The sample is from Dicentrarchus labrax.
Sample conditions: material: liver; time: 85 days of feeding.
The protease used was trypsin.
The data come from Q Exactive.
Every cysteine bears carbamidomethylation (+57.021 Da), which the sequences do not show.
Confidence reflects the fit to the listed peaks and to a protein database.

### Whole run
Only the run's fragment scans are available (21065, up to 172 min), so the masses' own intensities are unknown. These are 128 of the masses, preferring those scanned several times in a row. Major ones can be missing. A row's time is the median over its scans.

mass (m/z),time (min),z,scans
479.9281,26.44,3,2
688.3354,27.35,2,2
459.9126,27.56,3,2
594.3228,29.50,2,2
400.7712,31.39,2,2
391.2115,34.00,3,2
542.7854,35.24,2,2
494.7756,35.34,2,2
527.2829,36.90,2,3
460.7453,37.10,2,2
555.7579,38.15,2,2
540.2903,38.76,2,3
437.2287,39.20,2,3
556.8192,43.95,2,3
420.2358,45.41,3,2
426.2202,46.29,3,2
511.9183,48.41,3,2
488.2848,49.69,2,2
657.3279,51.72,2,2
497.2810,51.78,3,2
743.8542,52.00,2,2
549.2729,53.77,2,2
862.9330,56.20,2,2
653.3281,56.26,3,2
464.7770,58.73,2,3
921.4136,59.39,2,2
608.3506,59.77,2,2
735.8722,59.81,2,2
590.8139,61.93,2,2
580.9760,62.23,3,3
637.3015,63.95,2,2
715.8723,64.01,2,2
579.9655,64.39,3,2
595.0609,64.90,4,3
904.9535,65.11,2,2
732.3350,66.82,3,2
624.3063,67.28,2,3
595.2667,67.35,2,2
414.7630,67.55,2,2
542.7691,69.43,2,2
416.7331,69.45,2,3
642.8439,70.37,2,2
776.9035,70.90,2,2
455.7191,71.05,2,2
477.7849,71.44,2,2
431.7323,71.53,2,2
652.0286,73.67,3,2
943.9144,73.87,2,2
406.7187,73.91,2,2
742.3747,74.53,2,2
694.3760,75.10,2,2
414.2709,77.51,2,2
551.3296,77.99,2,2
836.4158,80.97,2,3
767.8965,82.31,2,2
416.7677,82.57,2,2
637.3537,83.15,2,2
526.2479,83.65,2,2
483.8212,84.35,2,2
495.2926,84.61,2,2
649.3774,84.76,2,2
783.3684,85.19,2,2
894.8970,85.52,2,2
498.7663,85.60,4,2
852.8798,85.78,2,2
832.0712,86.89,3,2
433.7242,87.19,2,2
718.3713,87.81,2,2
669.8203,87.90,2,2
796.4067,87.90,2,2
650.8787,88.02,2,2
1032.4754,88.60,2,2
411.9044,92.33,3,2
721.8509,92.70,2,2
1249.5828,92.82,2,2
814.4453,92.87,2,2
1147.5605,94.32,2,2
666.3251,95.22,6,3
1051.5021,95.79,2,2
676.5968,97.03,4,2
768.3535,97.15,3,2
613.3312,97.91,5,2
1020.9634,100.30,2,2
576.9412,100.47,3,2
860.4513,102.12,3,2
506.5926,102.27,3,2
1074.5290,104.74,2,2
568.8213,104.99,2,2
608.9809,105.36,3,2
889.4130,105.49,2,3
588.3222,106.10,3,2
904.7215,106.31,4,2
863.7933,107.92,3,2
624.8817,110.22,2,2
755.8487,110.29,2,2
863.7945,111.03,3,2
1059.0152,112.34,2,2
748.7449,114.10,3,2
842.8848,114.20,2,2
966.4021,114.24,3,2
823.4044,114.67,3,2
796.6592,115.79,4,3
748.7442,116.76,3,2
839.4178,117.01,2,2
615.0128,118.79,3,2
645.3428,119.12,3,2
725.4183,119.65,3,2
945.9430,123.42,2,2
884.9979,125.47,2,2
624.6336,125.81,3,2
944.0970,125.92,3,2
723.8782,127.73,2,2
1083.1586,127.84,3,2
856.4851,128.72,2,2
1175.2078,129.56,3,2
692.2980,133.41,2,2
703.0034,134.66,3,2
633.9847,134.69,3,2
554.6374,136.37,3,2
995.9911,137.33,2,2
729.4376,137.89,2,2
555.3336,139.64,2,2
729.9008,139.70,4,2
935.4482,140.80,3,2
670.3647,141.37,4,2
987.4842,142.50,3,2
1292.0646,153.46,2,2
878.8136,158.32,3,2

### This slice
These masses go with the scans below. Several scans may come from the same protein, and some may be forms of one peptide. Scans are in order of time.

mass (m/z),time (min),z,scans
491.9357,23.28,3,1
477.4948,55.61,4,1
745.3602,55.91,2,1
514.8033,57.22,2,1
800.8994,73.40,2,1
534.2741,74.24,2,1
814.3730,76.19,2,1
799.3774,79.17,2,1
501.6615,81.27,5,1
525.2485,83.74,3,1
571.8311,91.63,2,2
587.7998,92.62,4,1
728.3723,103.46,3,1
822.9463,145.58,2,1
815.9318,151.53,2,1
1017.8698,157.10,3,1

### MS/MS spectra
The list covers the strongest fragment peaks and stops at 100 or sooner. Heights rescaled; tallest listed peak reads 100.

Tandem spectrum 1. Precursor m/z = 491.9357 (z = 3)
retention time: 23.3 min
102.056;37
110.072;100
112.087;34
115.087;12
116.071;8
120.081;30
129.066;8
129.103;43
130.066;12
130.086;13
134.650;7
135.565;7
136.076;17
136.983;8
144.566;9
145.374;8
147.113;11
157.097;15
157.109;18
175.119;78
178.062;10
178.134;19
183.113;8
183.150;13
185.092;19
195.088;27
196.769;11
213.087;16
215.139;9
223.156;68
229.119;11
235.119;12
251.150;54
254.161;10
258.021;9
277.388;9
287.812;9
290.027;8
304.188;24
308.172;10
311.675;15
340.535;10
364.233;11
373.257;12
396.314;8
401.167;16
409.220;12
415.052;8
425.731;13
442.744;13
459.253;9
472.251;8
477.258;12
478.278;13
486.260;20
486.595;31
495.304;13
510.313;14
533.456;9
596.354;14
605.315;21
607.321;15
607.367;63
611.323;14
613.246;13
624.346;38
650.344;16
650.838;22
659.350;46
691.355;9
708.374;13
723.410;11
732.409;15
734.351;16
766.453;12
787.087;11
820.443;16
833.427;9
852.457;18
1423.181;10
Proposed sequence: RPLQEVEQYRR [very strong]
Peaks accounted for:
y1 175.119
y4 2+ 311.675
y6 2+ 425.731
y10 2+ 659.350
b2 254.161
b4 495.304
b5 624.346
b6 723.410
b7 852.457
b10 2+ 650.344
y1-H2O 157.109
y3-NH3 477.258
y4-NH3 605.315
y6-NH3 833.427
y10-NH3 2+ 650.838
b4-NH3 478.278
b5-NH3 607.321
a5 596.354
p-NH3 3+ 486.260
Imm-E 102.056
Imm-R-NH3 112.087
Imm-Y 136.076
p-NH3 3+ M+1 486.595

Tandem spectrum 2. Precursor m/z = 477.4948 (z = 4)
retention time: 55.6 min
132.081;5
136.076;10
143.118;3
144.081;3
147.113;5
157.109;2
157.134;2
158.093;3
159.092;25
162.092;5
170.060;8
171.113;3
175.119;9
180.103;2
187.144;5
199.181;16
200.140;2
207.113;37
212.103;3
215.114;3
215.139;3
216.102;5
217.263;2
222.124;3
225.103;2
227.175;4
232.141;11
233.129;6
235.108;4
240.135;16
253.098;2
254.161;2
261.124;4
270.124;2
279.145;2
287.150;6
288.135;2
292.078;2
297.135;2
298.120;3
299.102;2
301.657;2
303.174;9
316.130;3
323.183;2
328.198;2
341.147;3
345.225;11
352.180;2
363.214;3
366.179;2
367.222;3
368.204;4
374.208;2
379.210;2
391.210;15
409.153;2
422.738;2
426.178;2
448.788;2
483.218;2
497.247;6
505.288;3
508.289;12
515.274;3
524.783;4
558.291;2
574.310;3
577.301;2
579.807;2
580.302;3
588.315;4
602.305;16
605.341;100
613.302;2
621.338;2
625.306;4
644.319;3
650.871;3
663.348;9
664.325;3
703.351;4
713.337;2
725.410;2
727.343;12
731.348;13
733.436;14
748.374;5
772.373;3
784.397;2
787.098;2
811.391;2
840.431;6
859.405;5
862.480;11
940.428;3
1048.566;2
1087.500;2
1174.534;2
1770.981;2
Proposed sequence: SFRPNEQWEKPYLGR [very strong]
Peaks accounted for:
y1 175.119
y2 232.141
y3 345.225
y4 508.289
y5 605.341
y5 2+ 303.174
y6 733.436
y6 2+ 367.222
y7 862.480
y8 1048.566
y8 2+ 524.783
y13 3+ 558.291
b2 235.108
b3 391.210
b5 602.305
b5 2+ 301.657
b6 731.348
b6 2+ 366.179
b7 859.405
b9 1174.534
y1-H2O 157.109
y1-NH3 158.093
y2-NH3 215.114
y3-NH3 328.198
y5-NH3 588.315
y7-H2O 2+ 422.738
y9-H2O 2+ 579.807
y9-NH3 2+ 580.302
b6-H2O 713.337
a2 207.113
a3 363.214
a5 574.310
a6 703.351
int(LG-CO) 143.118
int(LG) 171.113
int(PN) 212.103
int(PY-CO) 233.129
int(RP) 254.161
int(PY) 261.124
int(WE-CO) 288.135
int(WE-H2O) 298.120
int(WE) 316.130
int(PNE) 341.147
int(RPN) 368.204
int(PYL) 374.208
int(RPNE) 497.247
int(FRPN) 515.274
Imm-Y 136.076
Imm-W 159.092
Likely interfering peptide: IHQIEYAMEAVK (3+, m/z 477.91): y1 147.113, b3 379.210, y5 577.301, b5 621.338, b6 784.397

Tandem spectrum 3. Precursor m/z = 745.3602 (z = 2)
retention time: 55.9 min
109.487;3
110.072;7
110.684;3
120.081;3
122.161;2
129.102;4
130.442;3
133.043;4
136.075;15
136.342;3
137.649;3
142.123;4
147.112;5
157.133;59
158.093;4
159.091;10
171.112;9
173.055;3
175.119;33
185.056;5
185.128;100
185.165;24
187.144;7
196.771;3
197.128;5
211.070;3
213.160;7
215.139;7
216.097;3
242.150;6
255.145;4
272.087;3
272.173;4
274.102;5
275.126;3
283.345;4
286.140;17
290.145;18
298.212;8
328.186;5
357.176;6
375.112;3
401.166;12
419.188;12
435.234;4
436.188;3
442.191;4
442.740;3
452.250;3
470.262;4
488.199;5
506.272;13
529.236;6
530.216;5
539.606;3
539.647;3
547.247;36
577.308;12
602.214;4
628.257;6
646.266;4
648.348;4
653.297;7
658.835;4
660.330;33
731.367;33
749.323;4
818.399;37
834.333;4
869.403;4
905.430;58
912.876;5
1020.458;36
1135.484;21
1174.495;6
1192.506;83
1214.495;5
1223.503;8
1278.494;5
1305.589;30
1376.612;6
Proposed sequence: IALGDDSSAIQEDR [moderate]
Peaks accounted for:
y1 175.119
y2 290.145
y3 419.188
y4 547.247
y5 660.330
y6 731.367
y7 818.399
y8 905.430
y9 1020.458
y10 1135.484
y11 1192.506
y12 1305.589
y12 2+ 653.297
b2 185.128
b3 298.212
b5 470.262
y1-NH3 158.093
y4-H2O 529.236
y4-NH3 530.216
y11-H2O 1174.495
b5-H2O 452.250
a2 157.133
int(LG) 171.112
int(GD) 173.055
int(IQ) 242.150
int(LGD) 286.140
int(ALGD) 357.176
int(GDDS) 375.112
int(LGDD) 401.166

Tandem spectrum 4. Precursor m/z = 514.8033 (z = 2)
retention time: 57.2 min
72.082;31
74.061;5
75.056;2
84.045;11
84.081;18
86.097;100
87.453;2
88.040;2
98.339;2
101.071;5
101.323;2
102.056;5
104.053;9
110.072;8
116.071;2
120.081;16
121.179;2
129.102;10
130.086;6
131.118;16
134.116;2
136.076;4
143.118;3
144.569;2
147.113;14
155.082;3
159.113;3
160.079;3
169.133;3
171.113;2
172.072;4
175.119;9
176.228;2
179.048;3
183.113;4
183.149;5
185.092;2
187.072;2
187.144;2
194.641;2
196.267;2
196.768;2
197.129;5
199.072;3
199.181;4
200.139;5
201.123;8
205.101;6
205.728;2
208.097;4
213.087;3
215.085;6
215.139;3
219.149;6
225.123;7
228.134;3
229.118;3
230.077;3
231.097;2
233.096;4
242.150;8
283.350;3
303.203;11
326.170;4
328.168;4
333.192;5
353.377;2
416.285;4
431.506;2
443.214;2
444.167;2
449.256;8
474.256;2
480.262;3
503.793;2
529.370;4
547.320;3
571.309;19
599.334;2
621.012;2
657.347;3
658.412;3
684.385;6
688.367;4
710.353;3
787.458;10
Proposed sequence: LQEELIGVK [very strong]
Peaks accounted for:
y1 147.113
y3 303.203
y4 416.285
y5 529.370
y6 658.412
y7 787.458
b2 242.150
y1-H2O 129.102
y1-NH3 130.086
y8-H2O 2+ 449.256
b2-NH3 225.123
Imm-V 72.082
Imm-E-H2O 84.045
Imm-K-NH3 84.081
Imm-L/I 86.097
Imm-Q 101.071
Imm-E 102.056

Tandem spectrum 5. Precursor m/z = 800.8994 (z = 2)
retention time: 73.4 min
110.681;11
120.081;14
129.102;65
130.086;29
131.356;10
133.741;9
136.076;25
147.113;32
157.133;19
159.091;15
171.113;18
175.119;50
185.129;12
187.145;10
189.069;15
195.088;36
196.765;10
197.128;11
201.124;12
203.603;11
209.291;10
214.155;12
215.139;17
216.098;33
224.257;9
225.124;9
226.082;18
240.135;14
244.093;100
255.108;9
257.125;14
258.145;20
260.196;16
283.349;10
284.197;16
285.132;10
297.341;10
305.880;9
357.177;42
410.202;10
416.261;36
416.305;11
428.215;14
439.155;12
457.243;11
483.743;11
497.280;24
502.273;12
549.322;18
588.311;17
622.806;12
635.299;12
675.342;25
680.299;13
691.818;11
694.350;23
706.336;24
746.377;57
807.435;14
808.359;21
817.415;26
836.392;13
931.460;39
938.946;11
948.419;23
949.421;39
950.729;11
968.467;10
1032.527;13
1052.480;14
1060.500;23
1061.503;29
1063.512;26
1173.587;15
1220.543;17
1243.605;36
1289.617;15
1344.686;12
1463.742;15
Proposed sequence: ALQDLENAASGDAAVR [very strong]
Peaks accounted for:
y1 175.119
y4 416.261
y6 588.311
y7 675.342
y8 746.377
y9 817.415
y10 931.460
y11 1060.500
y12 1173.587
b2 185.129
b4 428.215
b4-H2O 410.202
a2 157.133
int(ASG) 216.098
int(GDA) 244.093
int(NAA) 257.125
int(LQD) 357.177
y11 M+1 1061.503

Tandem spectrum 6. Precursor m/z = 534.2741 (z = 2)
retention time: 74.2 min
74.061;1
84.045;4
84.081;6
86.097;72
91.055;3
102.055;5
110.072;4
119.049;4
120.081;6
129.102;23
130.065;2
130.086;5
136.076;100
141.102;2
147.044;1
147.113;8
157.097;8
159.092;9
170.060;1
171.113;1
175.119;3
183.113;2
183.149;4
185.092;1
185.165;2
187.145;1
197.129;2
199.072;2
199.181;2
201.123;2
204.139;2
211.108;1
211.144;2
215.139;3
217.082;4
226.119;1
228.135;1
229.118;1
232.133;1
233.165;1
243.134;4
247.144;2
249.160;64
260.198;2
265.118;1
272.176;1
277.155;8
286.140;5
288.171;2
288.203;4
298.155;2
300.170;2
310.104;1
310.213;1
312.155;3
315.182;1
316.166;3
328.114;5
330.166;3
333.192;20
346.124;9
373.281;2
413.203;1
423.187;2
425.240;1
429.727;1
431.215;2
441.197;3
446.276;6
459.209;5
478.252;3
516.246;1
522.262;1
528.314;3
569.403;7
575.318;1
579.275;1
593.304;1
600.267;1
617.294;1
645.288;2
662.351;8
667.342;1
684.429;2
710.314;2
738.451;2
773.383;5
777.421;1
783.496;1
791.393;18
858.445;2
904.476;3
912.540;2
Proposed sequence: YIESELWK [very strong]
Peaks accounted for:
y1 147.113
y2 333.192
y3 446.276
y4 575.318
y5 662.351
y6 791.393
y7 904.476
b2 277.155
y1-H2O 129.102
y1-NH3 130.086
y2-H2O 315.182
y2-NH3 316.166
y6-H2O 773.383
a2 249.160
int(ES-H2O) 199.072
int(IE-CO) 215.139
int(ES) 217.082
int(IE) 243.134
int(LW-CO) 272.176
int(LW) 300.170
int(IES-H2O) 312.155
int(ESE-H2O) 328.114
int(IES) 330.166
int(ESE) 346.124
int(IESE) 459.209
int(SELW) 516.246
Imm-E-H2O 84.045
Imm-K-NH3 84.081
Imm-L/I 86.097
Imm-E 102.055
Imm-Y 136.076
Imm-W 159.092

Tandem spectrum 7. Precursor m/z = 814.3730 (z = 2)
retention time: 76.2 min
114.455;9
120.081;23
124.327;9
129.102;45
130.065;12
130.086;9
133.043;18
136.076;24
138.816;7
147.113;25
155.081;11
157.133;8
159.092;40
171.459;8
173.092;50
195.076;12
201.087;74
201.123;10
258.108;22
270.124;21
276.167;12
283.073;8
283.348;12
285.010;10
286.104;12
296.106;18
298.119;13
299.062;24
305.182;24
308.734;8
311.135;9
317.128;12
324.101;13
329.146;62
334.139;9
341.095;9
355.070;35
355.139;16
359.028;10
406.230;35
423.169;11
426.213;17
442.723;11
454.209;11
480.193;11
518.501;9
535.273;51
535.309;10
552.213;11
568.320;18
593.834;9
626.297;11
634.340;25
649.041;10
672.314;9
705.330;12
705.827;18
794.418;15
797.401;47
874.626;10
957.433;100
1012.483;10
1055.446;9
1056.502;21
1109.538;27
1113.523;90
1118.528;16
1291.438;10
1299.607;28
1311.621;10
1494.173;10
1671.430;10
Proposed sequence: AEQWGVCYVETSAK [very strong]
Peaks accounted for:
y1 147.113
y3 305.182
y4 406.230
y5 535.273
y6 634.340
y7 797.401
y8 957.433
y9 1056.502
y10 1113.523
y11 1299.607
b2 201.087
b3 329.146
y1-H2O 129.102
y1-NH3 130.086
y2-NH3 201.123
y12-H2O 2+ 705.330
y12-NH3 2+ 705.827
b3-H2O 311.135
a2 173.092
int(EQ) 258.108
int(CY-CO) 296.106
int(GVC) 317.128
int(CY) 324.101
int(VCY) 423.169
int(GVCY) 480.193
int(CYVE) 552.213
Imm-C(cam) 133.043
Imm-Y 136.076
Imm-W 159.092

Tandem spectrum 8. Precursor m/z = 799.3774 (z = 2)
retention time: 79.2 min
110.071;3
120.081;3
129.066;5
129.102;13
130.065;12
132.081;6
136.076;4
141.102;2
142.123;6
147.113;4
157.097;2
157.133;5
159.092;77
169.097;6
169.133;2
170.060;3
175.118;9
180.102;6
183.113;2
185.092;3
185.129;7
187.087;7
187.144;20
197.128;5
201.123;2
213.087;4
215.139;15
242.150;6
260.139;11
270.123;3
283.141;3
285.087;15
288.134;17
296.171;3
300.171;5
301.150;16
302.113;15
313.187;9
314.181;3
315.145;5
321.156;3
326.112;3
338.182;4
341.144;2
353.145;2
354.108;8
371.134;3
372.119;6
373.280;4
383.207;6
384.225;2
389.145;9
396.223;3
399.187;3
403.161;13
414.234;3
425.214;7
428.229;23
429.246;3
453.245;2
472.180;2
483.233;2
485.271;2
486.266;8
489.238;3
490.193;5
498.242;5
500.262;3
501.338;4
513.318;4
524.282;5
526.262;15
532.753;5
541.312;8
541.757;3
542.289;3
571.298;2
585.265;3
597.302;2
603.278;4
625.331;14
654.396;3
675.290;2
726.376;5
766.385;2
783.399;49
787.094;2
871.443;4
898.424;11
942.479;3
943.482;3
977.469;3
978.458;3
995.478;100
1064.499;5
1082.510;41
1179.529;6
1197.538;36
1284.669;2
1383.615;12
Proposed sequence: ITWDSPDGTVTSYR [very strong]
Peaks accounted for:
y1 175.118
y2 338.182
y3 425.214
y4 526.262
y5 625.331
y6 726.376
y7 783.399
y8 898.424
y9 995.478
y9 2+ 498.242
y10 1082.510
y10 2+ 541.757
y11 1197.538
y12 1383.615
b2 215.139
b5 603.278
y2-NH3 321.156
y9-H2O 977.469
y9-NH3 978.458
y9-H2O 2+ 489.238
y10-H2O 1064.499
y10-H2O 2+ 532.753
y11-H2O 1179.529
b2-H2O 197.128
b3-H2O 383.207
b5-H2O 585.265
a2 187.144
int(SP-CO) 157.097
int(TV-H2O) 183.113
int(SP) 185.092
int(TV) 201.123
int(PD) 213.087
int(TW-CO) 260.139
int(TW-H2O) 270.123
int(TW) 288.134
int(WD) 302.113
int(WDS-H2O) 371.134
int(WDS) 389.145
int(TWD) 403.161
int(TWDS) 490.193
Imm-Y 136.076
Imm-W 159.092

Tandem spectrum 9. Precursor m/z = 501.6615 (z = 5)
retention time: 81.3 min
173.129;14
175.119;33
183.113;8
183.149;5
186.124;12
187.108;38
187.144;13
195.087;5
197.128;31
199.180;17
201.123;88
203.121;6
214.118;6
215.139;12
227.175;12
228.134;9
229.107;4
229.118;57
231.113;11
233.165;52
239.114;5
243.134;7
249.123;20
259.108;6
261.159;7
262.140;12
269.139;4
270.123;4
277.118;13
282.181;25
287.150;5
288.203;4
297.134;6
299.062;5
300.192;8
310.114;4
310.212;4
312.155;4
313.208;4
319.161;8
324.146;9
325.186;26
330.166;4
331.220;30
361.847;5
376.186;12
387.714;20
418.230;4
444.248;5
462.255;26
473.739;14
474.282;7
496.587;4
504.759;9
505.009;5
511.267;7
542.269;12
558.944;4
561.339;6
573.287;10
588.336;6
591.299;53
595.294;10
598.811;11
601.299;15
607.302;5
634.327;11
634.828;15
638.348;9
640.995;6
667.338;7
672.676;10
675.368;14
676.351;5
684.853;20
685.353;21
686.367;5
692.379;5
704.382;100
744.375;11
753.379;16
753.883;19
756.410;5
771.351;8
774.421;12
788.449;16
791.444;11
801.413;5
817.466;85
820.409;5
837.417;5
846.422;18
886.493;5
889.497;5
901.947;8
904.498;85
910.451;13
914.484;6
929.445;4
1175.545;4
Proposed sequence: VEFLPVQWHTALHGDATGVDRR [very strong]
Peaks accounted for:
y1 175.119
y2 331.220
y7 774.421
y7 2+ 387.714
y9 2+ 473.739
y10 2+ 542.269
y10 3+ 361.847
y11 2+ 598.811
y12 2+ 634.327
y13 2+ 684.853
y14 2+ 753.379
y15 2+ 846.422
y16 2+ 910.451
y16 3+ 607.302
y18 3+ 672.676
b2 229.118
b3 376.186
b16 3+ 601.299
y2-H2O 313.208
y7-H2O 756.410
y9-NH3 929.445
y14-H2O 2+ 744.375
y15-H2O 2+ 837.417
a2 201.123
int(HGD) 310.114
int(LPV) 310.212
int(PVQ) 325.186
int(PVQW) 511.267
y12 2+ M+1 634.828
y13 2+ M+1 685.353
y14 2+ M+1 753.883

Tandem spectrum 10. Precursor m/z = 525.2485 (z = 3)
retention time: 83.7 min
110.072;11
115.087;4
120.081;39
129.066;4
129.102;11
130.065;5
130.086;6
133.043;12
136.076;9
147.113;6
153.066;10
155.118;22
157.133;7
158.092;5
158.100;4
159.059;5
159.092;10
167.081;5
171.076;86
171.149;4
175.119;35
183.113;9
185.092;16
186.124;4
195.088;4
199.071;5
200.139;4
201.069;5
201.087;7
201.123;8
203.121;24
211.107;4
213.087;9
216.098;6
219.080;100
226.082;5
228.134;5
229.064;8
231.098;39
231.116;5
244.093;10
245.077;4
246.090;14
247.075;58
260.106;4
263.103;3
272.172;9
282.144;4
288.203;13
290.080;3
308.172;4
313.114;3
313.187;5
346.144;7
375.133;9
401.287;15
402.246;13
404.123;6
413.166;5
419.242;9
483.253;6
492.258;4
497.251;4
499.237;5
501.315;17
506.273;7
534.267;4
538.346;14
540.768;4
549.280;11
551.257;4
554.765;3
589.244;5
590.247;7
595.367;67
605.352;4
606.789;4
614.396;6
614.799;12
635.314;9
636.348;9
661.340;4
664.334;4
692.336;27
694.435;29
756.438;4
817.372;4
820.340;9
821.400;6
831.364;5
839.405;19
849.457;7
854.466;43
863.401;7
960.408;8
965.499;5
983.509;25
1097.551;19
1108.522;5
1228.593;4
Proposed sequence: DMVMNECVGHLLR [very strong]
Peaks accounted for:
y1 175.119
y2 288.203
y3 401.287
y4 538.346
y5 595.367
y6 694.435
y7 854.466
y8 983.509
y8 2+ 492.258
y9 1097.551
y9 2+ 549.280
y10 1228.593
y10 2+ 614.799
y11 2+ 664.334
b2 247.075
b3 346.144
y1-NH3 158.092
y8-H2O 965.499
y8-H2O 2+ 483.253
y9-NH3 2+ 540.768
b2-H2O 229.064
a2 219.080
int(GH) 195.088
int(MV-CO) 203.121
int(NE-CO) 216.098
int(NE-H2O) 226.082
int(MV) 231.116
int(NE) 244.093
int(MN) 246.090
int(CV) 260.106
int(EC) 290.080
int(GHL) 308.172
int(MNE) 375.133
int(NEC) 404.123
Imm-H 110.072
Imm-C(cam) 133.043
Likely interfering peptide: DPFGESPFR (2+, m/z 526.25): b2 213.087, y3 419.242, y4 506.273, y5 635.314, y6 692.336, y7 839.405

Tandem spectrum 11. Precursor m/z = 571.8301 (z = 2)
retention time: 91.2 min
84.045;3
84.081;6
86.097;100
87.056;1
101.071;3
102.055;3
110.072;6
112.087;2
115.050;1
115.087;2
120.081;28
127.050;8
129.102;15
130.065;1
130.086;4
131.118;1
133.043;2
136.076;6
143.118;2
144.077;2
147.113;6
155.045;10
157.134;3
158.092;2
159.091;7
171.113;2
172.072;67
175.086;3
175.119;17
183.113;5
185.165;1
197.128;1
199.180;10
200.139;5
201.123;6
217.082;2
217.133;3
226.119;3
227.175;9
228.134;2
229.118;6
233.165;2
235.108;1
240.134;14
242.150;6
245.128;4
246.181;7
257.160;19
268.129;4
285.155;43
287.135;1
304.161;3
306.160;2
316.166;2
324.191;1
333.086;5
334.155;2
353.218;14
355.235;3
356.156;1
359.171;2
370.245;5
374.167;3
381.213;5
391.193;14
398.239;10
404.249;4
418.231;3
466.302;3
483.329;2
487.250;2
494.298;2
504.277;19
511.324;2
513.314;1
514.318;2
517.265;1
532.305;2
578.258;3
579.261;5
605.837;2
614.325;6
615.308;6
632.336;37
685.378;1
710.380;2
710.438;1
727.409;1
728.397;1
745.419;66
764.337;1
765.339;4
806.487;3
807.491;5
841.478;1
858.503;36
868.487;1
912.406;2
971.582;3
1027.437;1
Proposed sequence: GNILLQLSER [very strong]
Peaks accounted for:
y1 175.119
y2 304.161
y3 391.193
y4 504.277
y5 632.336
y6 745.419
y7 858.503
y8 971.582
b2 172.072
b3 285.155
b4 398.239
b5 511.324
y1-NH3 158.092
y2-NH3 287.135
y3-NH3 374.167
y4-NH3 487.250
y5-H2O 614.325
y5-NH3 615.308
y6-H2O 727.409
y6-NH3 728.397
y7-NH3 841.478
b2-NH3 155.045
b3-NH3 268.129
b4-NH3 381.213
b5-NH3 494.298
a2 144.077
a3 257.160
a4 370.245
a5 483.329
int(LS-H2O) 183.113
int(IL-CO) 199.180
int(NI-CO) 200.139
int(LS) 201.123
int(SE) 217.082
int(IL) 227.175
int(NI) 228.134
int(LQ) 242.150
int(LLQ) 355.235
Imm-E-H2O 84.045
Imm-L/I 86.097
Imm-N 87.056
Imm-Q 101.071
Imm-E 102.055
Imm-R-NH3 112.087

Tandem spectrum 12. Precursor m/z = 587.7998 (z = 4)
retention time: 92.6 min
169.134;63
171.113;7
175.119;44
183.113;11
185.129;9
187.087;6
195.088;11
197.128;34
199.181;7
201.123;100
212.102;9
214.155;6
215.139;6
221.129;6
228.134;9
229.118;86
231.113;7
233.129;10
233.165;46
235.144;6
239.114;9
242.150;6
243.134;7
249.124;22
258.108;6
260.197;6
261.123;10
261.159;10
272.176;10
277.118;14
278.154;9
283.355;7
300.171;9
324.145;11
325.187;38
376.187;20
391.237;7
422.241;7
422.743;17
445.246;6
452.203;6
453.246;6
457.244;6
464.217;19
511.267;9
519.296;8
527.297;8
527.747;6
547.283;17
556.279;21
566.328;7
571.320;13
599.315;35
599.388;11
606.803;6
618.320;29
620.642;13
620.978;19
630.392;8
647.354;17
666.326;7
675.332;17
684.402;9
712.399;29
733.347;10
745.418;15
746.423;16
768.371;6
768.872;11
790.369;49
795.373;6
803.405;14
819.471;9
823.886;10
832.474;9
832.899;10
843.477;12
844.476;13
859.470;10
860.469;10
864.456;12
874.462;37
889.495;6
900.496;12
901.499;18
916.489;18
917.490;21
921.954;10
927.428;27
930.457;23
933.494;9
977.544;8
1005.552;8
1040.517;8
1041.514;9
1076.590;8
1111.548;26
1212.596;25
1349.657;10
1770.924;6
Compared with scan 9, the neutral mass is about 156.10 Da lighter. Recurring here: that scan's b2, b3 and y1. Shifted by that mass, divided by the ion's charge: scan 9's y7 to 618.320 (y6 here), y10 2+ to 464.217 (y9 2+ here), y12 2+ to 556.279 (y11 2+ here), y13 2+ to 606.803 (y12 2+ here), y14 2+ to 675.332 (y13 2+ here).
Proposed sequence: VEFLPVQWHTALHGDATGVDR [very strong]
Peaks accounted for:
y1 175.119
y5 547.283
y6 618.320
y7 733.347
y8 790.369
y9 927.428
y9 2+ 464.217
y10 1040.517
y11 1111.548
y11 2+ 556.279
y12 1212.596
y12 2+ 606.803
y13 1349.657
y13 2+ 675.332
y14 2+ 768.371
y17 2+ 930.457
y17 3+ 620.642
b2 229.118
b3 376.187
y13-H2O 2+ 666.326
y15-NH3 2+ 823.886
y17-NH3 2+ 921.954
a2 201.123
int(PVQ) 325.187
int(QWH) 452.203
int(PVQW) 511.267
y17 3+ M+1 620.978
y14 2+ M+1 768.872
y10 M+1 1041.514

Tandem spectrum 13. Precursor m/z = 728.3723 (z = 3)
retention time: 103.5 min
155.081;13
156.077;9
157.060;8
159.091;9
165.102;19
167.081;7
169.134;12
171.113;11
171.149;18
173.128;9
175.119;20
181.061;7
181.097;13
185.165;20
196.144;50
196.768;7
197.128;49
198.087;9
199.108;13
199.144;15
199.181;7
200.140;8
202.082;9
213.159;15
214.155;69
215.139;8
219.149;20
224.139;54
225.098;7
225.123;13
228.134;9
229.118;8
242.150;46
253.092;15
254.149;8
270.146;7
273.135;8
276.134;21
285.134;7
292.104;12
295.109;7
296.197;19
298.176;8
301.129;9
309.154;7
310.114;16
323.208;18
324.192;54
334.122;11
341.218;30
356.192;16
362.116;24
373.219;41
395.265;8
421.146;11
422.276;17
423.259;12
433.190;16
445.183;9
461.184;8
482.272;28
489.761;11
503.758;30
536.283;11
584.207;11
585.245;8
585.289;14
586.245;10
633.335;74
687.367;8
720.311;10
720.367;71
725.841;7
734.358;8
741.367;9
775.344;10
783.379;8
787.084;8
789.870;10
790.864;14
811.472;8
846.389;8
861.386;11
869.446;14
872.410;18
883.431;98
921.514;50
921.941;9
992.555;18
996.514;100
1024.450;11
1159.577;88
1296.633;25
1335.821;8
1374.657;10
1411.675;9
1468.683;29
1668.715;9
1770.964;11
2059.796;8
Proposed sequence: unassigned

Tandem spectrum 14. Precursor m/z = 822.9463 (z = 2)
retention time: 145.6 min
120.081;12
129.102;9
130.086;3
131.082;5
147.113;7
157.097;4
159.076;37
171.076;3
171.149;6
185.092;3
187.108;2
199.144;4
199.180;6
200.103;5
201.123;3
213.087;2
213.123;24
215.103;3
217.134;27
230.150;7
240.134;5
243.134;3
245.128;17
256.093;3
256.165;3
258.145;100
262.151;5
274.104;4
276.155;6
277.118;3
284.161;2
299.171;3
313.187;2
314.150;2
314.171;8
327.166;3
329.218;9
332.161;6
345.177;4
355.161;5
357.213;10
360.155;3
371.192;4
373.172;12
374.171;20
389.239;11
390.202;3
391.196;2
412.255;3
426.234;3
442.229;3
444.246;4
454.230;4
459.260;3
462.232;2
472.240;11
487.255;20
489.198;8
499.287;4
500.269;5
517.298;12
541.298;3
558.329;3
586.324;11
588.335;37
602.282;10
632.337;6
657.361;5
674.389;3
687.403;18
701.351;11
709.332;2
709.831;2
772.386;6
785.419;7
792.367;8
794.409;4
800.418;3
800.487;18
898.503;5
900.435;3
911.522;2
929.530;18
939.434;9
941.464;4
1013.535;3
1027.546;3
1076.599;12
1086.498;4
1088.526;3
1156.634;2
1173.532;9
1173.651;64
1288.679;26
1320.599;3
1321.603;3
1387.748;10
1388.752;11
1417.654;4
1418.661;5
Proposed sequence: unidentified

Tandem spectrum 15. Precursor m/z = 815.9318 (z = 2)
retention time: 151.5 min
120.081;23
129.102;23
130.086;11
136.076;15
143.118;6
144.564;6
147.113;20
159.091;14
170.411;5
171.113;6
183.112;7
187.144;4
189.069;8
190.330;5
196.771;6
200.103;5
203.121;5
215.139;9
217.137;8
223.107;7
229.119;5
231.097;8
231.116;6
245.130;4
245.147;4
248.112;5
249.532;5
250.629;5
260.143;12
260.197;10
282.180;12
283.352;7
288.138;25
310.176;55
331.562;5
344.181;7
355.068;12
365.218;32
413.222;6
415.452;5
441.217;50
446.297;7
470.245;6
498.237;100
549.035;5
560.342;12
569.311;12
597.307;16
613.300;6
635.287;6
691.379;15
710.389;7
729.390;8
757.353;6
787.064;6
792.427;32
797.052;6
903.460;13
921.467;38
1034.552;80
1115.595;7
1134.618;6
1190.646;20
Proposed sequence: (pyro)-QVVMGVLETMNSVIK [very strong]
Peaks accounted for:
y1 147.113
y2 260.197
y4 446.297
y5 560.342
y6 691.379
y7 792.427
y8 921.467
y9 1034.552
y11 1190.646
b3 310.176
b4 441.217
b5 498.237
b6 597.307
b7 710.389
y1-H2O 129.102
y1-NH3 130.086
y8-H2O 903.460
a2 183.112
a3 282.180
a4 413.222
a5 470.245
a6 569.311
int(MG) 189.069
int(VM-CO) 203.121
int(ET) 231.097
int(VM) 231.116
int(VMG) 288.138
int(LET) 344.181

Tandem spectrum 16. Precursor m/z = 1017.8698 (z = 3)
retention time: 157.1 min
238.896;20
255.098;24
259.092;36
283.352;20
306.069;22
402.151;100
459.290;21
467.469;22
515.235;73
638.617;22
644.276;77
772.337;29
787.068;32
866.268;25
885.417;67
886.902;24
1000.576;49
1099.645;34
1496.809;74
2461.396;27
Proposed sequence: (ac)-TEELEQILSQLTQPDNAVIQQATAQLK [strong]
Peaks accounted for:
y4 459.290
y9 1000.576
y10 1099.645
y14 1496.809
b3 402.151
b4 515.235
b5 644.276
b6 772.337
b7 885.417
b2-H2O 255.098
int(EE) 259.092

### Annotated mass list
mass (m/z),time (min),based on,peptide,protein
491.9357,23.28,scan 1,RPLQEVEQYRR,RNA helicase (A0A8C4HW79)
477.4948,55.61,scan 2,SFRPNEQWEKPYLGR,fn1b
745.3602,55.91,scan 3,IALGDDSSAIQEDR (uncertain),-
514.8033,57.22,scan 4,LQEELIGVK,evi5b
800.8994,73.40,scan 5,ALQDLENAASGDAAVR,rprd1b
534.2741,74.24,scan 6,YIESELWK,gss
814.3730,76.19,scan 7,AEQWGVCYVETSAK,a variant or close relative of ralba
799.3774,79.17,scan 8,ITWDSPDGTVTSYR,fn1b
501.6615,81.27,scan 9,VEFLPVQWHTALHGDATGVDRR,sec23ip
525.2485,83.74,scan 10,DMVMNECVGHLLR,gss
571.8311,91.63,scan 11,GNILLQLSER,PRHOXNB
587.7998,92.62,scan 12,VEFLPVQWHTALHGDATGVDR,sec23ip
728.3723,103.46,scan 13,unknown,-
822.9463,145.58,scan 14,unknown,-
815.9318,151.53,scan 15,(pyro)-QVVMGVLETMNSVIK,Importin 4 (A0A8C4E1N5)
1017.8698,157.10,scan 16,(ac)-TEELEQILSQLTQPDNAVIQQATAQLK,Importin 4 (A0A8C4E1N5)

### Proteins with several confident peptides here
- Scans 2 and 8: 2 peptides of Fibronectin (fn1b, A0A8C4HY70). These scans cover residues 56-70 and 1641-1654 of its 2368 residues.
- Scans 6 and 10: 2 peptides of Glutathione synthetase (gss, A0A8C4F825). These scans cover residues 225-232 and 442-454 of its 478 residues.
- Scans 9 and 12: 2 peptides of SEC23 interacting protein (sec23ip, A0A8C4E8B8). These scans cover residues 482-503 of its 969 residues.
- Scans 15 and 16: 2 peptides of Importin 4 (A0A8C4E1N5). These scans cover residues 2-28 and 786-800 of its 1108 residues.